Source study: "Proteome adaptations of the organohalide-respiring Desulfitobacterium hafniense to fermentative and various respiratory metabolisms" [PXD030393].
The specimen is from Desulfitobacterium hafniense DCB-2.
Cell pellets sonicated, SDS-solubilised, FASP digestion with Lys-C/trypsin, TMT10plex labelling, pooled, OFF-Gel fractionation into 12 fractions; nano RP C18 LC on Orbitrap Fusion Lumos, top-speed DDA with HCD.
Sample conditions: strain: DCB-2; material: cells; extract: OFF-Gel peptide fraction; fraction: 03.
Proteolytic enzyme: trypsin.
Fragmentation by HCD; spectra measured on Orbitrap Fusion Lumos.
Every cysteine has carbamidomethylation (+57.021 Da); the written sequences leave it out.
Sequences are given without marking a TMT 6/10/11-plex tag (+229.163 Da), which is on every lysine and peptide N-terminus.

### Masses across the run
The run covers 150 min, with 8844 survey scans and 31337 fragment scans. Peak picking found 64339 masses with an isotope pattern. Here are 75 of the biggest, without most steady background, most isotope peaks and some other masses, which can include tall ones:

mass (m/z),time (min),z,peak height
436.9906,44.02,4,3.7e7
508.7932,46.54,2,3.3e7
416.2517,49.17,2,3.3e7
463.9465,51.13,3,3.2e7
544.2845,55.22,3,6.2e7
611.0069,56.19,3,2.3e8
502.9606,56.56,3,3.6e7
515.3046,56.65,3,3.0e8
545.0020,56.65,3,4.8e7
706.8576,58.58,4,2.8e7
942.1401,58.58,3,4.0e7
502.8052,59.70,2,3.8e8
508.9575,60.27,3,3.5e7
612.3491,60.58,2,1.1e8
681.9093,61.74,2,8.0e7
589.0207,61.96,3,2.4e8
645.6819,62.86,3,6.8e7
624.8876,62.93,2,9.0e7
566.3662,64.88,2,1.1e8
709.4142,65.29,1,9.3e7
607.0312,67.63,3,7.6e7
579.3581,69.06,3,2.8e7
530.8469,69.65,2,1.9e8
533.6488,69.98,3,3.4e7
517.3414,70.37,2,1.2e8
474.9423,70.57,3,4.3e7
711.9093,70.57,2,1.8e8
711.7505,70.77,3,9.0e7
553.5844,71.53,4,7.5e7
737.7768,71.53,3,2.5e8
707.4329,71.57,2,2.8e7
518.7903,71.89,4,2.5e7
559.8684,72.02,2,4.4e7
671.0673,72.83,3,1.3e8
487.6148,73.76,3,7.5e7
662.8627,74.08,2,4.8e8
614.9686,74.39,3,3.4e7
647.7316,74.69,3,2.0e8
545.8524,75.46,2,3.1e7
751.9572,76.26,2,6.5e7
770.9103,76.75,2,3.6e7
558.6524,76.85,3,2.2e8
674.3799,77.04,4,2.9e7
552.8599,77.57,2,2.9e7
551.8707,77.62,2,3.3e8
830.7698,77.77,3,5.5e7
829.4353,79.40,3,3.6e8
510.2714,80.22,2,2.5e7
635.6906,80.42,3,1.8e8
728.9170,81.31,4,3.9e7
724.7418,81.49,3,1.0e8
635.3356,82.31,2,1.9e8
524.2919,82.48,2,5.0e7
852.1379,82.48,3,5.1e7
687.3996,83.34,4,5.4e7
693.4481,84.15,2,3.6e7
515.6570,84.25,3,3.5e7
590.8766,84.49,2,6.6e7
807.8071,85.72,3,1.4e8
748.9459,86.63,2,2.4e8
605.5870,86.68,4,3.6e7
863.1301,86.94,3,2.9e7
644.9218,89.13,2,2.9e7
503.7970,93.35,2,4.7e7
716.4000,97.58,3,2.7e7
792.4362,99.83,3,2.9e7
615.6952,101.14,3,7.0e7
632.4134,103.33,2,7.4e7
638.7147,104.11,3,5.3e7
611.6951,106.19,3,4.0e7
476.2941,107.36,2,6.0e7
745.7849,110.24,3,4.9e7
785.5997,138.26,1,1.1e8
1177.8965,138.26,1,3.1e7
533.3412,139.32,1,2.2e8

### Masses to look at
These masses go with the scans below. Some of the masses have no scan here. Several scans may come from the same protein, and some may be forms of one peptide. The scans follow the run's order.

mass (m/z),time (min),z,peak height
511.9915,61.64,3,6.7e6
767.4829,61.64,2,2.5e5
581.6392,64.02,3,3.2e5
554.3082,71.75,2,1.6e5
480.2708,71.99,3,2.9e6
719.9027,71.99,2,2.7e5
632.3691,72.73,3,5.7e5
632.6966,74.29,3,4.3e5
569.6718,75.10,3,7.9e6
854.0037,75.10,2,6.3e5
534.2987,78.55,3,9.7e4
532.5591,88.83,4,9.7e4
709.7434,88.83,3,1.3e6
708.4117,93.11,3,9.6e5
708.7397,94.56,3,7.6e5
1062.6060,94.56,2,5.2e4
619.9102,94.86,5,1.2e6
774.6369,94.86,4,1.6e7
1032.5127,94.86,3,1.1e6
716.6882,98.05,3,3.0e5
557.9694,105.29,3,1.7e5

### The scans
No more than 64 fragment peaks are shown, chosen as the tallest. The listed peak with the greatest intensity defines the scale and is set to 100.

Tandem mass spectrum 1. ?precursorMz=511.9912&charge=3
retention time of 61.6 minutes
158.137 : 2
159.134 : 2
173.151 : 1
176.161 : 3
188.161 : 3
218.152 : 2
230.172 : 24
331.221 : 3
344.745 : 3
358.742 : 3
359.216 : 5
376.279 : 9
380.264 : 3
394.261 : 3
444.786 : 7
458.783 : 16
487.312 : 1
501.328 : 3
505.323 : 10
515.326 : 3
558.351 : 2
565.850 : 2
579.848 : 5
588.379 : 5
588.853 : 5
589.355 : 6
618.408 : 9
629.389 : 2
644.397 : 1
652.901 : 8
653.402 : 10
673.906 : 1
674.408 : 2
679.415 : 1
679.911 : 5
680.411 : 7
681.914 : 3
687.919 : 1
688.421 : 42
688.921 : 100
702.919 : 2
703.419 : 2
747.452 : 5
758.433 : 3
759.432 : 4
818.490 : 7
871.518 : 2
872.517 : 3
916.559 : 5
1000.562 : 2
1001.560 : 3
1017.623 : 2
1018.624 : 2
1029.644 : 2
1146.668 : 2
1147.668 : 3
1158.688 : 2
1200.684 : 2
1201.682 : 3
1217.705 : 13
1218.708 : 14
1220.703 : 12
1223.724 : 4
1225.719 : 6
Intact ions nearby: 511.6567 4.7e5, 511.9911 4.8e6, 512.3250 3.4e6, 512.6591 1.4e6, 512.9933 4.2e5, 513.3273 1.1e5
Suggested sequence: EKAEIEK, 0.99
From: UvrB/UvrC protein (Dhaf_0387, B8G1T1)
Matched peaks: 230.172 (whole tag); 331.221 (a1); 358.742 (b2 2+); 359.216 (b1); 376.279 (y1); 394.261 (b3 2+); 458.783 (b4 2+); 487.312 (y2-H2O); 505.323 (y2); 515.326 (b5 2+); 558.351 (int KAE); 579.848 (b6 2+); 588.379 (y6 2+); 618.408 (y3); 747.452 (y4); 818.490 (y5); 916.559 (b4); 1029.644 (b5); 1158.688 (b6)

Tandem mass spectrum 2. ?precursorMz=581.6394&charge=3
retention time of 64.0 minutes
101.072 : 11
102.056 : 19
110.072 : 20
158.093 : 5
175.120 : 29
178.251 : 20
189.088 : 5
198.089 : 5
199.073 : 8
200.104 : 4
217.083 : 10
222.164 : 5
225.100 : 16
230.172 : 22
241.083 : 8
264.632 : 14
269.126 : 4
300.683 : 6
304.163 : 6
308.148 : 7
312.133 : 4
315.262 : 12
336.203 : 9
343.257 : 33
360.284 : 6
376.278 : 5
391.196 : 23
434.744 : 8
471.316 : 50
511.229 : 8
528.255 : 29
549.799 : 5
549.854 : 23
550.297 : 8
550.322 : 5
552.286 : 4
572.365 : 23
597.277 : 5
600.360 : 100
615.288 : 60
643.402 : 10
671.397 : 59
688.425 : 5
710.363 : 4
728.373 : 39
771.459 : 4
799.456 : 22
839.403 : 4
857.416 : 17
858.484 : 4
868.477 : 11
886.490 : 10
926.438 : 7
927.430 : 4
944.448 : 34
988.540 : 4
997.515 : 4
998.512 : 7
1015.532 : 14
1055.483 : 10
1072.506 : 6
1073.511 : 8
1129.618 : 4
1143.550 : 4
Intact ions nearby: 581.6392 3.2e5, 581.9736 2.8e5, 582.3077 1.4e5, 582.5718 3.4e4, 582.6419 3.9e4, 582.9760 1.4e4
Suggested sequence: IQEAQSELSHSER, 0.99
From: ABC transporter, CydDC cysteine exporter (CydDC-E) family, permease/ATP-binding protein CydC (Dhaf_1313, B8G251)
Matched peaks: 101.072 (Imm-Q); 102.056 (Imm-E); 110.072 (Imm-H); 158.093 (y1-NH3); 175.120 (y1); 189.088 (int SE-CO); 199.073 (int SE-H2O); 200.104 (int AQ); 217.083 (int SE); 225.100 (int SH); 230.172 (whole tag); 264.632 (y4 2+); 304.163 (y2); 308.148 (y5 2+); 312.133 (int SHS); 315.262 (a1); 343.257 (b1); 391.196 (y3); 471.316 (b2); 511.229 (y4-NH3); 528.255 (y4); 572.365 (a3); 597.277 (y5-H2O); 600.360 (b3); 615.288 (y5); 643.402 (a4); 671.397 (b4); 710.363 (y6-H2O); 728.373 (y6); 771.459 (a5); 799.456 (b5); 839.403 (y7-H2O); 857.416 (y7); 868.477 (b6-H2O); 886.490 (b6); 926.438 (y8-H2O); 927.430 (y8-NH3); 944.448 (y8); 997.515 (b7-H2O); 998.512 (b7-NH3); 1015.532 (b7); 1055.483 (y9-NH3); 1072.506 (y9); 1073.511 (y9 iso1); 1143.550 (y10)

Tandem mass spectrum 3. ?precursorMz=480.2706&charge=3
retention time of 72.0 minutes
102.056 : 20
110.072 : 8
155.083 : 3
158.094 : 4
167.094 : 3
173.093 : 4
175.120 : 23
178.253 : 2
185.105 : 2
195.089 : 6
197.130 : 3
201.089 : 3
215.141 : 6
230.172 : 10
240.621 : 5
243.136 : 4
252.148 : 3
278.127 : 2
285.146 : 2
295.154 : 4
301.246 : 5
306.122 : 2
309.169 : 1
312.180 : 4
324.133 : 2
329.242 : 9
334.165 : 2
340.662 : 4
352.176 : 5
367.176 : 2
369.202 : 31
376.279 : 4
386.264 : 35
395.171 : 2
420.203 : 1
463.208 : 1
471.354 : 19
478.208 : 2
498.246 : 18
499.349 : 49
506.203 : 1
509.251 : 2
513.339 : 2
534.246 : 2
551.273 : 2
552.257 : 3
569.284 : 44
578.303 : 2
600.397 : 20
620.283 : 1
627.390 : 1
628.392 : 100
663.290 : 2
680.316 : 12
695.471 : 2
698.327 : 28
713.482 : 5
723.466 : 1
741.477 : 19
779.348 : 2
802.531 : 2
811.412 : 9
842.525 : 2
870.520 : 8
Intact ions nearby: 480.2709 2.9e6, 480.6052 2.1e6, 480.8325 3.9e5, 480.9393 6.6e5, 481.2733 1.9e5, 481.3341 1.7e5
Suggested sequence: VGLELEAEGHR, 0.99
From: Nicotinate phosphoribosyltransferase (Dhaf_0797, B8FWX4)
Matched peaks: 102.056 (Imm-E); 110.072 (Imm-H); 158.094 (y1-NH3); 167.094 (int GH-CO); 173.093 (int EA-CO); 175.120 (y1); 185.105 (y3 2+); 195.089 (int GH); 201.089 (int EA); 215.141 (int LE-CO); 230.172 (whole tag); 240.621 (y4-H2O 2+); 243.136 (int LE); 285.146 (y5 2+); 295.154 (y2-NH3); 301.246 (a1); 306.122 (int EGH-H2O); 312.180 (y2); 324.133 (int EGH); 329.242 (b1); 340.662 (y6-H2O 2+); 352.176 (y3-NH3); 369.202 (y3); 386.264 (b2); 395.171 (int AEGH); 471.354 (a3); 498.246 (y4); 499.349 (b3); 551.273 (y5-H2O); 552.257 (y5-NH3); 569.284 (y5); 600.397 (a4); 628.392 (b4); 680.316 (y6-H2O); 698.327 (y6); 713.482 (a5); 723.466 (b5-H2O); 741.477 (b5); 811.412 (y7); 842.525 (a6); 870.520 (b6)

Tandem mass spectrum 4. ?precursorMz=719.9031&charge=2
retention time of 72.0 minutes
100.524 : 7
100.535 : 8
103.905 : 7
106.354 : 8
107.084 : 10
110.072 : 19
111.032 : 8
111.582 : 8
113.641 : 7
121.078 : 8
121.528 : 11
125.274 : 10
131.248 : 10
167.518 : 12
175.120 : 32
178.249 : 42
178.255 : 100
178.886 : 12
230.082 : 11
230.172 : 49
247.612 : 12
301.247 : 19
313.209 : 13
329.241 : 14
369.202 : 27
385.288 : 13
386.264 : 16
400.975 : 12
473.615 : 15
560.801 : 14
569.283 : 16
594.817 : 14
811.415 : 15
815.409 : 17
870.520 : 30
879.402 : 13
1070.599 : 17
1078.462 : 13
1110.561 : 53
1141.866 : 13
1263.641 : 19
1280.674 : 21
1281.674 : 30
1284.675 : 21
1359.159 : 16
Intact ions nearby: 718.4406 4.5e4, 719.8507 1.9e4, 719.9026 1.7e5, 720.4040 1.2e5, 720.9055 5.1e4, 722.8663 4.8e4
Same neutral mass as scan 3, at another charge and at about the same time. Shared peaks include scan 3's b1, b2, b6, y1, y3, y5 and y7.
Suggested sequence: VGLELEAEGHR, 0.99
From: Nicotinate phosphoribosyltransferase (Dhaf_0797, B8FWX4)
Matched peaks: 110.072 (Imm-H); 175.120 (y1); 230.172 (whole tag); 301.247 (a1); 329.241 (b1); 369.202 (y3); 386.264 (b2); 569.283 (y5); 811.415 (y7); 870.520 (b6); 1070.599 (b8); 1110.561 (y10)

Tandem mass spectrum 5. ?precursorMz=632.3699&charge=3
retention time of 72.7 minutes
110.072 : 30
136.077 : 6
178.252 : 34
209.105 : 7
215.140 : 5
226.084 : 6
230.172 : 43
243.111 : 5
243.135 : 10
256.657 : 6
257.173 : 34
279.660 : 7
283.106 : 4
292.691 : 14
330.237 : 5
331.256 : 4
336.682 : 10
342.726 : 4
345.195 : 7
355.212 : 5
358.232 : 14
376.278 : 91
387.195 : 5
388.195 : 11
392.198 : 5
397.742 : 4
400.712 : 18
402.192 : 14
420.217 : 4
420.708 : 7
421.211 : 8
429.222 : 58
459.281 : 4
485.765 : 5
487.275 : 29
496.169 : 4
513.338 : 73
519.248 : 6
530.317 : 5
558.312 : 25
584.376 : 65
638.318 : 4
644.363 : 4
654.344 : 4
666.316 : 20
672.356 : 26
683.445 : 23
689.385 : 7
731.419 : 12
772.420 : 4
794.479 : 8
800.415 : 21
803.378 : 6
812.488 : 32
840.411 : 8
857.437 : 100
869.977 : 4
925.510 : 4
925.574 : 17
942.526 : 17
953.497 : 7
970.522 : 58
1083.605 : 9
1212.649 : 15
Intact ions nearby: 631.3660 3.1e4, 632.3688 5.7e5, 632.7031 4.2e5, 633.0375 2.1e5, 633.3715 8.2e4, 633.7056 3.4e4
Suggested sequence: QEANQGLIEVAHK, 0.99
From: Cobalamin (Vitamin B12) biosynthesis CbiX protein (Dhaf_1302, B8G240)
Matched peaks: 110.072 (Imm-H); 209.105 (int AH); 215.140 (int IE-CO); 230.172 (whole tag); 243.111 (int NQ); 243.135 (int IE); 257.173 (y2 2+); 292.691 (y3 2+); 330.237 (a1); 358.232 (b1); 376.278 (y1); 397.742 (y5-H2O 2+); 459.281 (a2); 487.275 (b2); 513.338 (y2); 530.317 (a3); 558.312 (b3); 584.376 (y3); 644.363 (a4); 654.344 (b4-H2O); 672.356 (b4); 683.445 (y4); 772.420 (a5); 794.479 (y5-H2O); 800.415 (b5); 812.488 (y5); 840.411 (b6-NH3); 857.437 (b6); 925.574 (y6); 942.526 (a7); 953.497 (b7-NH3); 970.522 (b7); 1083.605 (b8); 1212.649 (b9)

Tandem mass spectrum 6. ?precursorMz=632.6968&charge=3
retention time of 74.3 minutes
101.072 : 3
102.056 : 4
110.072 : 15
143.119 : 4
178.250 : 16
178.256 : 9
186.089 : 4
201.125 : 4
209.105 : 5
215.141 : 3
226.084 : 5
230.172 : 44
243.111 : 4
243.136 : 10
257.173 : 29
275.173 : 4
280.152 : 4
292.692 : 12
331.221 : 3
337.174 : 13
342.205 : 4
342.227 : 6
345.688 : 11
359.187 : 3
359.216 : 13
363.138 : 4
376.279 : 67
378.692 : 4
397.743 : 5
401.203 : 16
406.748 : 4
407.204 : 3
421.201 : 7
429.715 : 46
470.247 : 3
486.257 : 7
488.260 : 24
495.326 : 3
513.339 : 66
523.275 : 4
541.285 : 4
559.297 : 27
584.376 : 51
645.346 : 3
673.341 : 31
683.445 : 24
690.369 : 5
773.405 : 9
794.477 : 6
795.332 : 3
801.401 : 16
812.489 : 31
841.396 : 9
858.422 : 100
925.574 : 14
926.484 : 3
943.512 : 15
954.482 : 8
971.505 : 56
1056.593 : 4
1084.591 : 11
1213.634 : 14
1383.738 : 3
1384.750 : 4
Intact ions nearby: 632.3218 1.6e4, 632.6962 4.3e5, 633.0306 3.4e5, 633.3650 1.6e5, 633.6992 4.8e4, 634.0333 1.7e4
Relative to scan 5, the neutral mass is about 0.98 Da heavier. Shared peaks include that scan's y1, y2, y2 2+, y3, y3 2+, y4, y5 and y6. Moved by the same mass: that scan's b1 to 359.216, b2 to 488.260, b3 to 559.297, b4 to 673.341, b5 to 801.401.
Suggested sequence: Q(deam)EANQGLIEVAHK, 0.99
From: Cobalamin (Vitamin B12) biosynthesis CbiX protein (Dhaf_1302, B8G240)
Matched peaks: 101.072 (Imm-Q); 102.056 (Imm-E); 110.072 (Imm-H); 186.089 (int AN); 209.105 (int AH); 215.141 (int IE-CO); 230.172 (whole tag); 243.111 (int NQ); 243.136 (int IE); 257.173 (y2 2+); 292.692 (y3 2+); 331.221 (a1); 342.205 (int IEV); 342.227 (y4 2+); 359.216 (b1); 376.279 (y1); 397.743 (y5-H2O 2+); 406.748 (y5 2+); 470.247 (b2-H2O); 488.260 (b2); 495.326 (y2-H2O); 513.339 (y2); 541.285 (b3-H2O); 559.297 (b3); 584.376 (y3); 645.346 (a4); 673.341 (b4); 683.445 (y4); 773.405 (a5); 794.477 (y5-H2O); 801.401 (b5); 812.489 (y5); 841.396 (b6-NH3); 858.422 (b6); 925.574 (y6); 943.512 (a7); 954.482 (b7-NH3); 971.505 (b7); 1056.593 (a8); 1084.591 (b8); 1213.634 (b9); 1383.738 (b11); 1384.750 (b11 iso1)

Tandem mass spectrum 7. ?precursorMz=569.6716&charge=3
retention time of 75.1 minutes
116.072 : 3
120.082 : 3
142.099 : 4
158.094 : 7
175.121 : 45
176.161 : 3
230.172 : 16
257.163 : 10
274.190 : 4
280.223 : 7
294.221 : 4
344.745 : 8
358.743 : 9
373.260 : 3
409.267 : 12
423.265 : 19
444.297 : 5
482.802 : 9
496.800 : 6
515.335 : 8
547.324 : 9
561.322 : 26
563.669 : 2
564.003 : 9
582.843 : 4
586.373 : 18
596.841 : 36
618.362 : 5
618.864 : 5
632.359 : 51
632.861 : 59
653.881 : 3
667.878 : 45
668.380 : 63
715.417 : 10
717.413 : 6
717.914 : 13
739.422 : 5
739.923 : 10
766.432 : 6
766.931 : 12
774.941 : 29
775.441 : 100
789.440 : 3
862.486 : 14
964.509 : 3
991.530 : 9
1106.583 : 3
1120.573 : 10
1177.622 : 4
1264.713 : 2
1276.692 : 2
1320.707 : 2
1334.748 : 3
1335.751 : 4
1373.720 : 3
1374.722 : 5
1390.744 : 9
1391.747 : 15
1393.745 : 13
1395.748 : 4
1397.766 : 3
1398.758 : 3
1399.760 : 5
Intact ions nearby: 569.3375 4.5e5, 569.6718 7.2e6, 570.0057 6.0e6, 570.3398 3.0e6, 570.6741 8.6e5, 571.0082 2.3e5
Suggested sequence: KEEFEAAAVVR, 0.99
From: UvrB/UvrC protein (Dhaf_0387, B8G1T1)
Matched peaks: 120.082 (Imm-F); 158.094 (y1-NH3); 175.121 (y1); 230.172 (whole tag); 257.163 (y2-NH3); 274.190 (y2); 294.221 (b1 2+); 358.743 (b2 2+); 373.260 (y3); 423.265 (b3 2+); 444.297 (y4); 496.800 (b4 2+); 515.335 (y5); 561.322 (b5 2+); 563.669 (p-H2O 3+); 586.373 (y6); 596.841 (b6 2+); 632.359 (b7 2+); 632.861 (b7 2+ iso1); 667.878 (b8 2+); 668.380 (b8 2+ iso1); 715.417 (y7); 717.413 (b9 2+); 862.486 (y8); 991.530 (y9); 1120.573 (y10); 1334.748 (b8); 1335.751 (b8 iso1)

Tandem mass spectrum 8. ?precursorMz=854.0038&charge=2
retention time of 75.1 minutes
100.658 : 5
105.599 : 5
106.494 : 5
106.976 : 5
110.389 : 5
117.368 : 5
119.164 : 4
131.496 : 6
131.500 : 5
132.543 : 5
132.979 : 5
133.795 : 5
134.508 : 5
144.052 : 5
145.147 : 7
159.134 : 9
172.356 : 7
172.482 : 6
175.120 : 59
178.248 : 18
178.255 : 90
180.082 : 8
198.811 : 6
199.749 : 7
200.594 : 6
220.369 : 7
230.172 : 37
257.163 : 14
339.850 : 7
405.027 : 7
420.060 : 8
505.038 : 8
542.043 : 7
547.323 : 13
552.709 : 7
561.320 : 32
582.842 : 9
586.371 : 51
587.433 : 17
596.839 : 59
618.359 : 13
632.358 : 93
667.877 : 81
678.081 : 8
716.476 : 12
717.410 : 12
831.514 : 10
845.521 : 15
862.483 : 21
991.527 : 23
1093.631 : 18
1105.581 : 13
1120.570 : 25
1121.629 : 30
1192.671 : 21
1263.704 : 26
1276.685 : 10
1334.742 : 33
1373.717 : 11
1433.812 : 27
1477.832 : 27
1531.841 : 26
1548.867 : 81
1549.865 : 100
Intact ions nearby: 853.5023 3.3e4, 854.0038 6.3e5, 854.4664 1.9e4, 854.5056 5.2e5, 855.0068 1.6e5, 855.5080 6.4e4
Same neutral mass as scan 7, in a different charge state and at about the same time. Shared peaks include scan 7's b8, b8 2+, b9 2+, y1, y6, y8, y9 and y10.
Suggested sequence: KEEFEAAAVVR, 0.99
From: UvrB/UvrC protein (Dhaf_0387, B8G1T1)
Matched peaks: 175.120 (y1); 230.172 (whole tag); 257.163 (y2-NH3); 561.320 (b5 2+); 586.371 (y6); 587.433 (b1); 596.839 (b6 2+); 632.358 (b7 2+); 667.877 (b8 2+); 716.476 (b2); 717.410 (b9 2+); 845.521 (b3); 862.483 (y8); 991.527 (y9); 1093.631 (a5); 1120.570 (y10); 1121.629 (b5); 1192.671 (b6); 1263.704 (b7); 1334.742 (b8); 1433.812 (b9)

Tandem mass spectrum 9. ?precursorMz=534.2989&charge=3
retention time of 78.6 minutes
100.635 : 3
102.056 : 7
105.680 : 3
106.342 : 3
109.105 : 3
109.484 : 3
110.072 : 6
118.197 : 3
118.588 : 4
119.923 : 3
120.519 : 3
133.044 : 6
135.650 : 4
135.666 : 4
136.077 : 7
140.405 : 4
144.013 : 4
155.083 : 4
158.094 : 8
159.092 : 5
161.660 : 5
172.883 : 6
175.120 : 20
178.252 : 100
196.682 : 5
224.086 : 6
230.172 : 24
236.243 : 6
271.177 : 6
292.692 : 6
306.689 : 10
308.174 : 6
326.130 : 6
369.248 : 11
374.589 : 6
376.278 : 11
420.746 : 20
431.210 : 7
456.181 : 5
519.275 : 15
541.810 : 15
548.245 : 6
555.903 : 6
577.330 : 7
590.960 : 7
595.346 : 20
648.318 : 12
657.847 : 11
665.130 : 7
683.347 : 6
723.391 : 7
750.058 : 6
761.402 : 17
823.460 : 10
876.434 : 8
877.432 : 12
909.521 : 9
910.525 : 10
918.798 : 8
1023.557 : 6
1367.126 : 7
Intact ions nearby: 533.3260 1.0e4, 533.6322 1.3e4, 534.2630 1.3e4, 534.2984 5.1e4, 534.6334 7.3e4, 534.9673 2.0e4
Suggested sequence: RPEIDLEACIR, 0.99
From: 4Fe-4S ferredoxin-type domain-containing protein (Dhaf_0829, B8FX06)
Matched peaks: 102.056 (Imm-E); 133.044 (Imm-C(cam)); 158.094 (y1-NH3); 175.120 (y1); 230.172 (whole tag); 271.177 (y2-NH3); 306.689 (b3 2+); 420.746 (b5 2+); 431.210 (y3-NH3); 519.275 (y4); 541.810 (b7 2+); 577.330 (b8 2+); 595.346 (b3-NH3); 648.318 (y5); 761.402 (y6); 823.460 (b5-NH3); 876.434 (y7)

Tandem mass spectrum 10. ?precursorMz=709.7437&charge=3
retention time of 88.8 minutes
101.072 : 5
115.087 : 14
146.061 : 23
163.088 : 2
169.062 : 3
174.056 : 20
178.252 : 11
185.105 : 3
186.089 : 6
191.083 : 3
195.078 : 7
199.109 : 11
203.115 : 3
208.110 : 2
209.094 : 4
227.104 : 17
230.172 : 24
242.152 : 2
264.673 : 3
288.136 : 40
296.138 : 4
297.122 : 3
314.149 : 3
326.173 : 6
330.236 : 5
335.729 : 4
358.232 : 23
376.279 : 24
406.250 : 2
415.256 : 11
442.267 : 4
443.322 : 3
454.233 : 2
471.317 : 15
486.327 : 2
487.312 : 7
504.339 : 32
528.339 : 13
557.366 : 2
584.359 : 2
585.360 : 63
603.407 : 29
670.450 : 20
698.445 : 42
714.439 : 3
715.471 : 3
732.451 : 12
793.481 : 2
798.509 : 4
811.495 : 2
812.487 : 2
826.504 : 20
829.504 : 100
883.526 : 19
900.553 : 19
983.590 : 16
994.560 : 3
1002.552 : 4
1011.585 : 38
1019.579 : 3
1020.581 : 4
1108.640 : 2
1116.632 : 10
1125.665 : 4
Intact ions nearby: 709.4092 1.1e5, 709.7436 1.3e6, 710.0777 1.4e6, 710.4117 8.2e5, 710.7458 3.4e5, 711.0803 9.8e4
Suggested sequence: QLGGIQGQPW(kyn)PEVQK, 0.90
From: Nicotinate-nucleotide--dimethylbenzimidazole phosphoribosyltransferase (cobT, B8G2F3)
Matched peaks: 101.072 (Imm-Q); 186.089 (int QG); 199.109 (int PE-CO); 209.094 (int PE-H2O); 227.104 (int PE); 230.172 (whole tag); 242.152 (int IQ); 288.136 (int PW(kyn)); 314.149 (int QGQ); 326.173 (int PEV); 330.236 (a1); 358.232 (b1); 376.279 (y1); 406.250 (y5-H2O 2+); 415.256 (y5 2+); 443.322 (a2); 454.233 (int PEVQ); 471.317 (b2); 486.327 (y2-H2O); 487.312 (y2-NH3); 504.339 (y2); 528.339 (b3); 557.366 (a4); 585.360 (b4); 603.407 (y3); 670.450 (a5); 698.445 (b5); 714.439 (y4-H2O); 732.451 (y4); 798.509 (a6); 811.495 (y5-H2O); 826.504 (b6); 829.504 (y5); 883.526 (b7); 983.590 (a8); 994.560 (b8-NH3); 1002.552 (y6-NH3); 1011.585 (b8); 1019.579 (y6); 1020.581 (y6 iso1); 1108.640 (b9); 1116.632 (y7)

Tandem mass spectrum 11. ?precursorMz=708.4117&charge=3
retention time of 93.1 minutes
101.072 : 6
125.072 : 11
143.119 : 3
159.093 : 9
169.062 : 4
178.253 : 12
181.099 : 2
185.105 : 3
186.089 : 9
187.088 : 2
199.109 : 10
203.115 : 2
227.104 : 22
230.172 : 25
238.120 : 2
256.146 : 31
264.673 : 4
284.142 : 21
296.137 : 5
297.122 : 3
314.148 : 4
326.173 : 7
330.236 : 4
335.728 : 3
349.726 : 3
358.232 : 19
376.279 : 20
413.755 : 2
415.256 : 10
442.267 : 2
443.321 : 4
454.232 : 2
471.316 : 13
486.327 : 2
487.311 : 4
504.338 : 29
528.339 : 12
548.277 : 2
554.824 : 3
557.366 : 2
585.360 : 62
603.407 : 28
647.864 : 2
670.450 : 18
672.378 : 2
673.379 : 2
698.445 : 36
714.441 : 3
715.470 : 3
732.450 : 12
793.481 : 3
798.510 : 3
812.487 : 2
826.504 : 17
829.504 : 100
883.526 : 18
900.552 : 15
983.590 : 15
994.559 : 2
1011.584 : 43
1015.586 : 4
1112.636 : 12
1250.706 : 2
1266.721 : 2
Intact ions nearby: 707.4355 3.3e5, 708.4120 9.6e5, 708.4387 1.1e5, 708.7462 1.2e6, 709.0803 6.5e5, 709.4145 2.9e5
Against scan 10, this peptide measures about 4.00 Da lighter. The peaks in common include that scan's b7, b8, y1, y2, y3, y4, y5 and y5 2+. Moved by the same mass: that scan's y6 to 1015.586, y7 to 1112.636.
Suggested sequence: QLGGIQGQPWPEVQK, 0.99
From: Nicotinate-nucleotide--dimethylbenzimidazole phosphoribosyltransferase (cobT, B8G2F3)
Matched peaks: 101.072 (Imm-Q); 159.093 (Imm-W); 186.089 (int QG); 199.109 (int PE-CO); 227.104 (int PE); 230.172 (whole tag); 256.146 (int PW-CO); 284.142 (int PW); 314.148 (int QGQ); 326.173 (int PEV); 330.236 (a1); 358.232 (b1); 376.279 (y1); 415.256 (y5 2+); 443.321 (a2); 454.232 (int PEVQ); 471.316 (b2); 486.327 (y2-H2O); 487.311 (y2-NH3); 504.338 (y2); 528.339 (b3); 557.366 (a4); 585.360 (b4); 603.407 (y3); 670.450 (a5); 698.445 (b5); 714.441 (y4-H2O); 732.450 (y4); 798.510 (a6); 826.504 (b6); 829.504 (y5); 883.526 (b7); 983.590 (a8); 994.559 (b8-NH3); 1011.584 (b8); 1015.586 (y6); 1112.636 (y7)

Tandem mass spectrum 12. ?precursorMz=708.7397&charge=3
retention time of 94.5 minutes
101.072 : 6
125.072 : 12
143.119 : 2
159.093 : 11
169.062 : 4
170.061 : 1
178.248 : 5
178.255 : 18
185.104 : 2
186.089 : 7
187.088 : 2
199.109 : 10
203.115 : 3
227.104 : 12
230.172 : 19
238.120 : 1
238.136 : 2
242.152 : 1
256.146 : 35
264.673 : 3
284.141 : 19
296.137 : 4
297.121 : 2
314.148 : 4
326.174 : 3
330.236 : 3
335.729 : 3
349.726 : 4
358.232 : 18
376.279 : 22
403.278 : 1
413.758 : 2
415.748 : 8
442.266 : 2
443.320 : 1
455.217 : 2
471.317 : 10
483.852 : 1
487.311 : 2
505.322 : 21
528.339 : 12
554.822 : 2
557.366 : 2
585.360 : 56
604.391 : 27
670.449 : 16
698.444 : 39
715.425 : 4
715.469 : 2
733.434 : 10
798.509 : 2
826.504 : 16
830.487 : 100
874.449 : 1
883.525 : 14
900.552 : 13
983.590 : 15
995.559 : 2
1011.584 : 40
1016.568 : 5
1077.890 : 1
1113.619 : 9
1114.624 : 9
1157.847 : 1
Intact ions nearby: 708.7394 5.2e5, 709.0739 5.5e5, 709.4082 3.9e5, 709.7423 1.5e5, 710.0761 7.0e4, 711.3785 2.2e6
Relative to scan 11, this peptide measures about 0.98 Da heavier. Recurring here: that scan's b2, b3, b4, b5, b6, b7, b8 and y1. Moved by the same mass, divided by the ion's charge: that scan's y2 to 505.322, y3 to 604.391, y4 to 733.434, y5 to 830.487, y5 2+ to 415.748.
Suggested sequence: QLGGIQGQPWPEVQ(deam)K, 0.99
From: Nicotinate-nucleotide--dimethylbenzimidazole phosphoribosyltransferase (cobT, B8G2F3)
Matched peaks: 101.072 (Imm-Q); 159.093 (Imm-W); 186.089 (int QG); 199.109 (int PE-CO); 227.104 (int PE); 230.172 (whole tag); 242.152 (int IQ); 256.146 (int PW-CO); 284.141 (int PW); 314.148 (int QGQ); 326.174 (int PEV); 330.236 (a1); 358.232 (b1); 376.279 (y1); 415.748 (y5 2+); 443.320 (a2); 455.217 (int PEVQ(deam)); 471.317 (b2); 487.311 (y2-H2O); 505.322 (y2); 528.339 (b3); 557.366 (a4); 585.360 (b4); 604.391 (y3); 670.449 (a5); 698.444 (b5); 715.425 (y4-H2O); 733.434 (y4); 798.509 (a6); 826.504 (b6); 830.487 (y5); 883.525 (b7); 983.590 (a8); 1011.584 (b8); 1016.568 (y6); 1113.619 (y7); 1114.624 (y7 iso1)

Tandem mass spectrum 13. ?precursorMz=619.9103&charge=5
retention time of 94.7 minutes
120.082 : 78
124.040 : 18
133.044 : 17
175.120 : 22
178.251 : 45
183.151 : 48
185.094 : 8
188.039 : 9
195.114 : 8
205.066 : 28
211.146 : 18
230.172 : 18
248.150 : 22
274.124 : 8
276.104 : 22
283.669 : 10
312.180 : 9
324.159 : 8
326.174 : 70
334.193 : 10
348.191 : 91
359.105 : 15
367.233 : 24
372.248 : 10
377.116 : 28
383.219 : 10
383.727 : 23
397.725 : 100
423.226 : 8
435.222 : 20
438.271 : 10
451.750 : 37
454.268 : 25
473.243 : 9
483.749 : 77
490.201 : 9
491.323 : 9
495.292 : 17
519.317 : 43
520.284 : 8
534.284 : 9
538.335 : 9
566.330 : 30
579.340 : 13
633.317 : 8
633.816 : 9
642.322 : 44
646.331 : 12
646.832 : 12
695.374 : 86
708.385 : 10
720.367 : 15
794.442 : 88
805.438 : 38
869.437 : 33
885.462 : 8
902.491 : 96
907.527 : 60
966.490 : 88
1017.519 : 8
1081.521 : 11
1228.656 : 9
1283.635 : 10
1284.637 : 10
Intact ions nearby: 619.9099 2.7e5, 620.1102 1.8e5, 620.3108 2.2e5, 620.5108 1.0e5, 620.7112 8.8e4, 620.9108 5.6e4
Suggested sequence: HAGAEVICTDVGM(ox)AFPLDPPELM(ox)AHR, 0.99
From: Nicotinate-nucleotide--dimethylbenzimidazole phosphoribosyltransferase (cobT, B8G2F3)
Matched peaks: 120.082 (Imm-F); 133.044 (Imm-C(cam)); 175.120 (y1); 183.151 (int PL-CO); 195.114 (int PP); 205.066 (int GM(ox)); 211.146 (int PL); 230.172 (whole tag); 248.150 (b3 2+); 274.124 (int IC); 276.104 (int GM(ox)A); 283.669 (b4 2+); 312.180 (y2); 324.159 (int PPE); 326.174 (int PLD); 348.191 (b5 2+); 359.105 (int CTD-H2O); 367.233 (b1); 377.116 (int CTD); 383.219 (y3); 397.725 (b6 2+); 423.226 (int PLDP); 435.222 (y7 2+); 438.271 (b2); 451.750 (y8-CH4SO 2+); 454.268 (b7 2+); 473.243 (int FPLD); 483.749 (y8 2+); 490.201 (int ICTD); 495.292 (b3); 520.284 (int PLDPP); 534.284 (b8 2+); 538.335 (a4); 566.330 (b4); 579.340 (y5-CH4SO); 633.317 (b10-H2O 2+); 633.816 (b10-H2O 2+ iso1); 642.322 (b10 2+); 646.331 (y11 2+); 646.832 (y11 2+ iso1); 695.374 (b5); 708.385 (y6-CH4SO); 720.367 (b12 2+); 794.442 (b6); 805.438 (y7-CH4SO); 869.437 (y7); 902.491 (y8-CH4SO); 907.527 (b7); 966.490 (y8); 1017.519 (y9-CH4SO); 1081.521 (y9); 1283.635 (b10); 1284.637 (b10 iso1)

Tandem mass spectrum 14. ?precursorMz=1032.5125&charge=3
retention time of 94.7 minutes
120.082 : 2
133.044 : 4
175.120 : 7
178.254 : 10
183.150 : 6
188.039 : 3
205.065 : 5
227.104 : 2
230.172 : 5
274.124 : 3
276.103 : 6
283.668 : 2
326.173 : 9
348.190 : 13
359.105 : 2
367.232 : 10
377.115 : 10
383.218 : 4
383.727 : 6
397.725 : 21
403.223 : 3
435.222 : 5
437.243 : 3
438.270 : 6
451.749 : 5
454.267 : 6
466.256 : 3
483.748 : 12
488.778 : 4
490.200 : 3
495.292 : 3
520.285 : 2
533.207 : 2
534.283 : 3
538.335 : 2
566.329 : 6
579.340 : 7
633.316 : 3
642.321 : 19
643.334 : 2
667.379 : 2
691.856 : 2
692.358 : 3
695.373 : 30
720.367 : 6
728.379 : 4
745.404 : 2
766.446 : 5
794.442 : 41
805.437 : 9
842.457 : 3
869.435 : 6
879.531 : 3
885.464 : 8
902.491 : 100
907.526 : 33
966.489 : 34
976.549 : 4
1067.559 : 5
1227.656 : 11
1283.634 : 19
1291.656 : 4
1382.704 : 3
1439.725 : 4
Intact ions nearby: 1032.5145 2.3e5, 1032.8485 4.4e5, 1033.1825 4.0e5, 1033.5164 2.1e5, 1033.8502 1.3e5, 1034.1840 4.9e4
The same neutral mass as scan 13, at another charge and at about the same time. Recurring here: scan 13's b10 2+, b12 2+, y1, y3, y7, y7 2+, y8 and y8 2+.
Suggested sequence: HAGAEVICTDVGM(ox)AFPLDPPELM(ox)AHR, 0.99
From: Nicotinate-nucleotide--dimethylbenzimidazole phosphoribosyltransferase (cobT, B8G2F3)
Matched peaks: 120.082 (Imm-F); 133.044 (Imm-C(cam)); 175.120 (y1); 205.065 (int GM(ox)); 227.104 (int PE); 230.172 (whole tag); 274.124 (int IC); 276.103 (int GM(ox)A); 283.668 (b4 2+); 326.173 (int PLD); 348.190 (b5 2+); 359.105 (int CTD-H2O); 367.232 (b1); 377.115 (int CTD); 383.218 (y3); 397.725 (b6 2+); 403.223 (y7-CH4SO 2+); 435.222 (y7 2+); 437.243 (int PPEL); 438.270 (b2); 451.749 (y8-CH4SO 2+); 454.267 (b7 2+); 466.256 (y4-CH4SO); 483.748 (y8 2+); 490.200 (int ICTD); 495.292 (b3); 534.283 (b8 2+); 538.335 (a4); 566.329 (b4); 579.340 (y5-CH4SO); 633.316 (b10-H2O 2+); 642.321 (b10 2+); 643.334 (y5); 667.379 (a5); 691.856 (b11 2+); 692.358 (b11 2+ iso1); 695.373 (b5); 720.367 (b12 2+); 766.446 (a6); 794.442 (b6); 805.437 (y7-CH4SO); 869.435 (y7); 879.531 (a7); 902.491 (y8-CH4SO); 907.526 (b7); 966.489 (y8); 1067.559 (b8); 1227.656 (y11-CH4SO); 1283.634 (b10); 1291.656 (y11); 1382.704 (b11); 1439.725 (b12)

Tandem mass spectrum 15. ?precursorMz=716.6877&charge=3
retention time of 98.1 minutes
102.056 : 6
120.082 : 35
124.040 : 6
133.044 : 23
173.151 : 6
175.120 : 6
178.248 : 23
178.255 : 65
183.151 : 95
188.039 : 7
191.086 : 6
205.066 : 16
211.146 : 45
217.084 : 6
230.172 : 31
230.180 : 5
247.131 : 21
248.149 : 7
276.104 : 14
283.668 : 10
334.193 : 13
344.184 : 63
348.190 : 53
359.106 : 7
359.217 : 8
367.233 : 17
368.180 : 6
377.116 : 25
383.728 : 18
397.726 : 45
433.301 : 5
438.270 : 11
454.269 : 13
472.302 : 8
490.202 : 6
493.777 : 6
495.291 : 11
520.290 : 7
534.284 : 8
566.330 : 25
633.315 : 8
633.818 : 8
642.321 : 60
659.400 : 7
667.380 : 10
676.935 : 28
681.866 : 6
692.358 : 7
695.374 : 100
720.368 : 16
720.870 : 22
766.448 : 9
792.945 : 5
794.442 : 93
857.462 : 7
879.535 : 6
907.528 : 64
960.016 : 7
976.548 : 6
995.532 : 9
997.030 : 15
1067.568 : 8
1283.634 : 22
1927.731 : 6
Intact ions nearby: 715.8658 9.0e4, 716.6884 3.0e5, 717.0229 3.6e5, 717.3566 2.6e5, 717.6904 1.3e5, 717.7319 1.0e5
Compared with scan 13, this peptide measures about 947.47 Da lighter. Recurring here: scan 13's b6, b6 2+, b7, b7 2+, b8 2+, b10, b10 2+ and b12 2+.
Suggested sequence: HAGAEVICTDVGM(ox)AFPLD, 0.99
From: Nicotinate-nucleotide--dimethylbenzimidazole phosphoribosyltransferase (cobT, B8G2F3)
Matched peaks: 102.056 (Imm-E); 120.082 (Imm-F); 133.044 (Imm-C(cam)); 183.151 (int PL-CO); 205.066 (int GM(ox)); 211.146 (int PL); 217.084 (int TD); 230.172 (whole tag); 247.131 (y2); 248.149 (b3 2+); 276.104 (int GM(ox)A); 283.668 (b4 2+); 344.184 (y3); 348.190 (b5 2+); 359.106 (int CTD-H2O); 367.233 (b1); 377.116 (int CTD); 397.726 (b6 2+); 438.270 (b2); 454.269 (b7 2+); 490.202 (int ICTD); 495.291 (b3); 534.284 (b8 2+); 566.330 (b4); 633.315 (b10-H2O 2+); 633.818 (b10-H2O 2+ iso1); 642.321 (b10 2+); 667.380 (a5); 695.374 (b5); 720.368 (b12 2+); 720.870 (b12 2+ iso1); 766.448 (a6); 794.442 (b6); 879.535 (a7); 907.528 (b7); 1067.568 (b8); 1283.634 (b10)

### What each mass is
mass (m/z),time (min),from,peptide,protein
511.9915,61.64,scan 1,EKAEIEK,UvrB/UvrC protein (B8G1T1)
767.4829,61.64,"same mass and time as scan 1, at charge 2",EKAEIEK,UvrB/UvrC protein (B8G1T1)
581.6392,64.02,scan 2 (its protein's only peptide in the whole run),IQEAQSELSHSER,"ABC transporter, CydDC cysteine exporter (CydDC-E) family, permease/ATP-binding protein CydC (B8G251) (rests on one peptide)"
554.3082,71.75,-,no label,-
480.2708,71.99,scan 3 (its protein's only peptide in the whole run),VGLELEAEGHR,Nicotinate phosphoribosyltransferase (B8FWX4) (rests on one peptide)
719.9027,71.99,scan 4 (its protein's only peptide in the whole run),VGLELEAEGHR,Nicotinate phosphoribosyltransferase (B8FWX4) (rests on one peptide)
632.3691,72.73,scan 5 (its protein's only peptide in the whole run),QEANQGLIEVAHK,Cobalamin (Vitamin B12) biosynthesis CbiX protein (B8G240) (rests on one peptide)
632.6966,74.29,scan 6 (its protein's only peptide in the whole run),Q(deam)EANQGLIEVAHK,Cobalamin (Vitamin B12) biosynthesis CbiX protein (B8G240) (rests on one peptide)
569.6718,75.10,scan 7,KEEFEAAAVVR,UvrB/UvrC protein (B8G1T1)
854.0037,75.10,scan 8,KEEFEAAAVVR,UvrB/UvrC protein (B8G1T1)
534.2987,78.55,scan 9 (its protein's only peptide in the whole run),RPEIDLEACIR,4Fe-4S ferredoxin-type domain-containing protein (B8FX06) (rests on one peptide)
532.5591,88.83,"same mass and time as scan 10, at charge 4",QLGGIQGQPW(kyn)PEVQK,cobT
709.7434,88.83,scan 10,QLGGIQGQPW(kyn)PEVQK,cobT
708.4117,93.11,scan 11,QLGGIQGQPWPEVQK,cobT
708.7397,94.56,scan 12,QLGGIQGQPWPEVQ(deam)K,cobT
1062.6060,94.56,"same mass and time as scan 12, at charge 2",QLGGIQGQPWPEVQ(deam)K,cobT
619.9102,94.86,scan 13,HAGAEVICTDVGM(ox)AFPLDPPELM(ox)AHR,cobT
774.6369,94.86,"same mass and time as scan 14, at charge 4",HAGAEVICTDVGM(ox)AFPLDPPELM(ox)AHR,cobT
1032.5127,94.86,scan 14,HAGAEVICTDVGM(ox)AFPLDPPELM(ox)AHR,cobT
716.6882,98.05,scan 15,HAGAEVICTDVGM(ox)AFPLD,cobT
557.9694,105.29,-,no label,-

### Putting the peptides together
- Scans 1, 7 and 8: 2 peptides of UvrB/UvrC protein (Dhaf_0387, B8G1T1). These scans cover residues 126-132 and 143-153 of its 165 residues.
- Scans 10, 11, 12, 13, 14 and 15: 3 peptides of Nicotinate-nucleotide--dimethylbenzimidazole phosphoribosyltransferase (cobT, B8G2F3). These scans cover residues 63-77 and 122-147 of its 368 residues.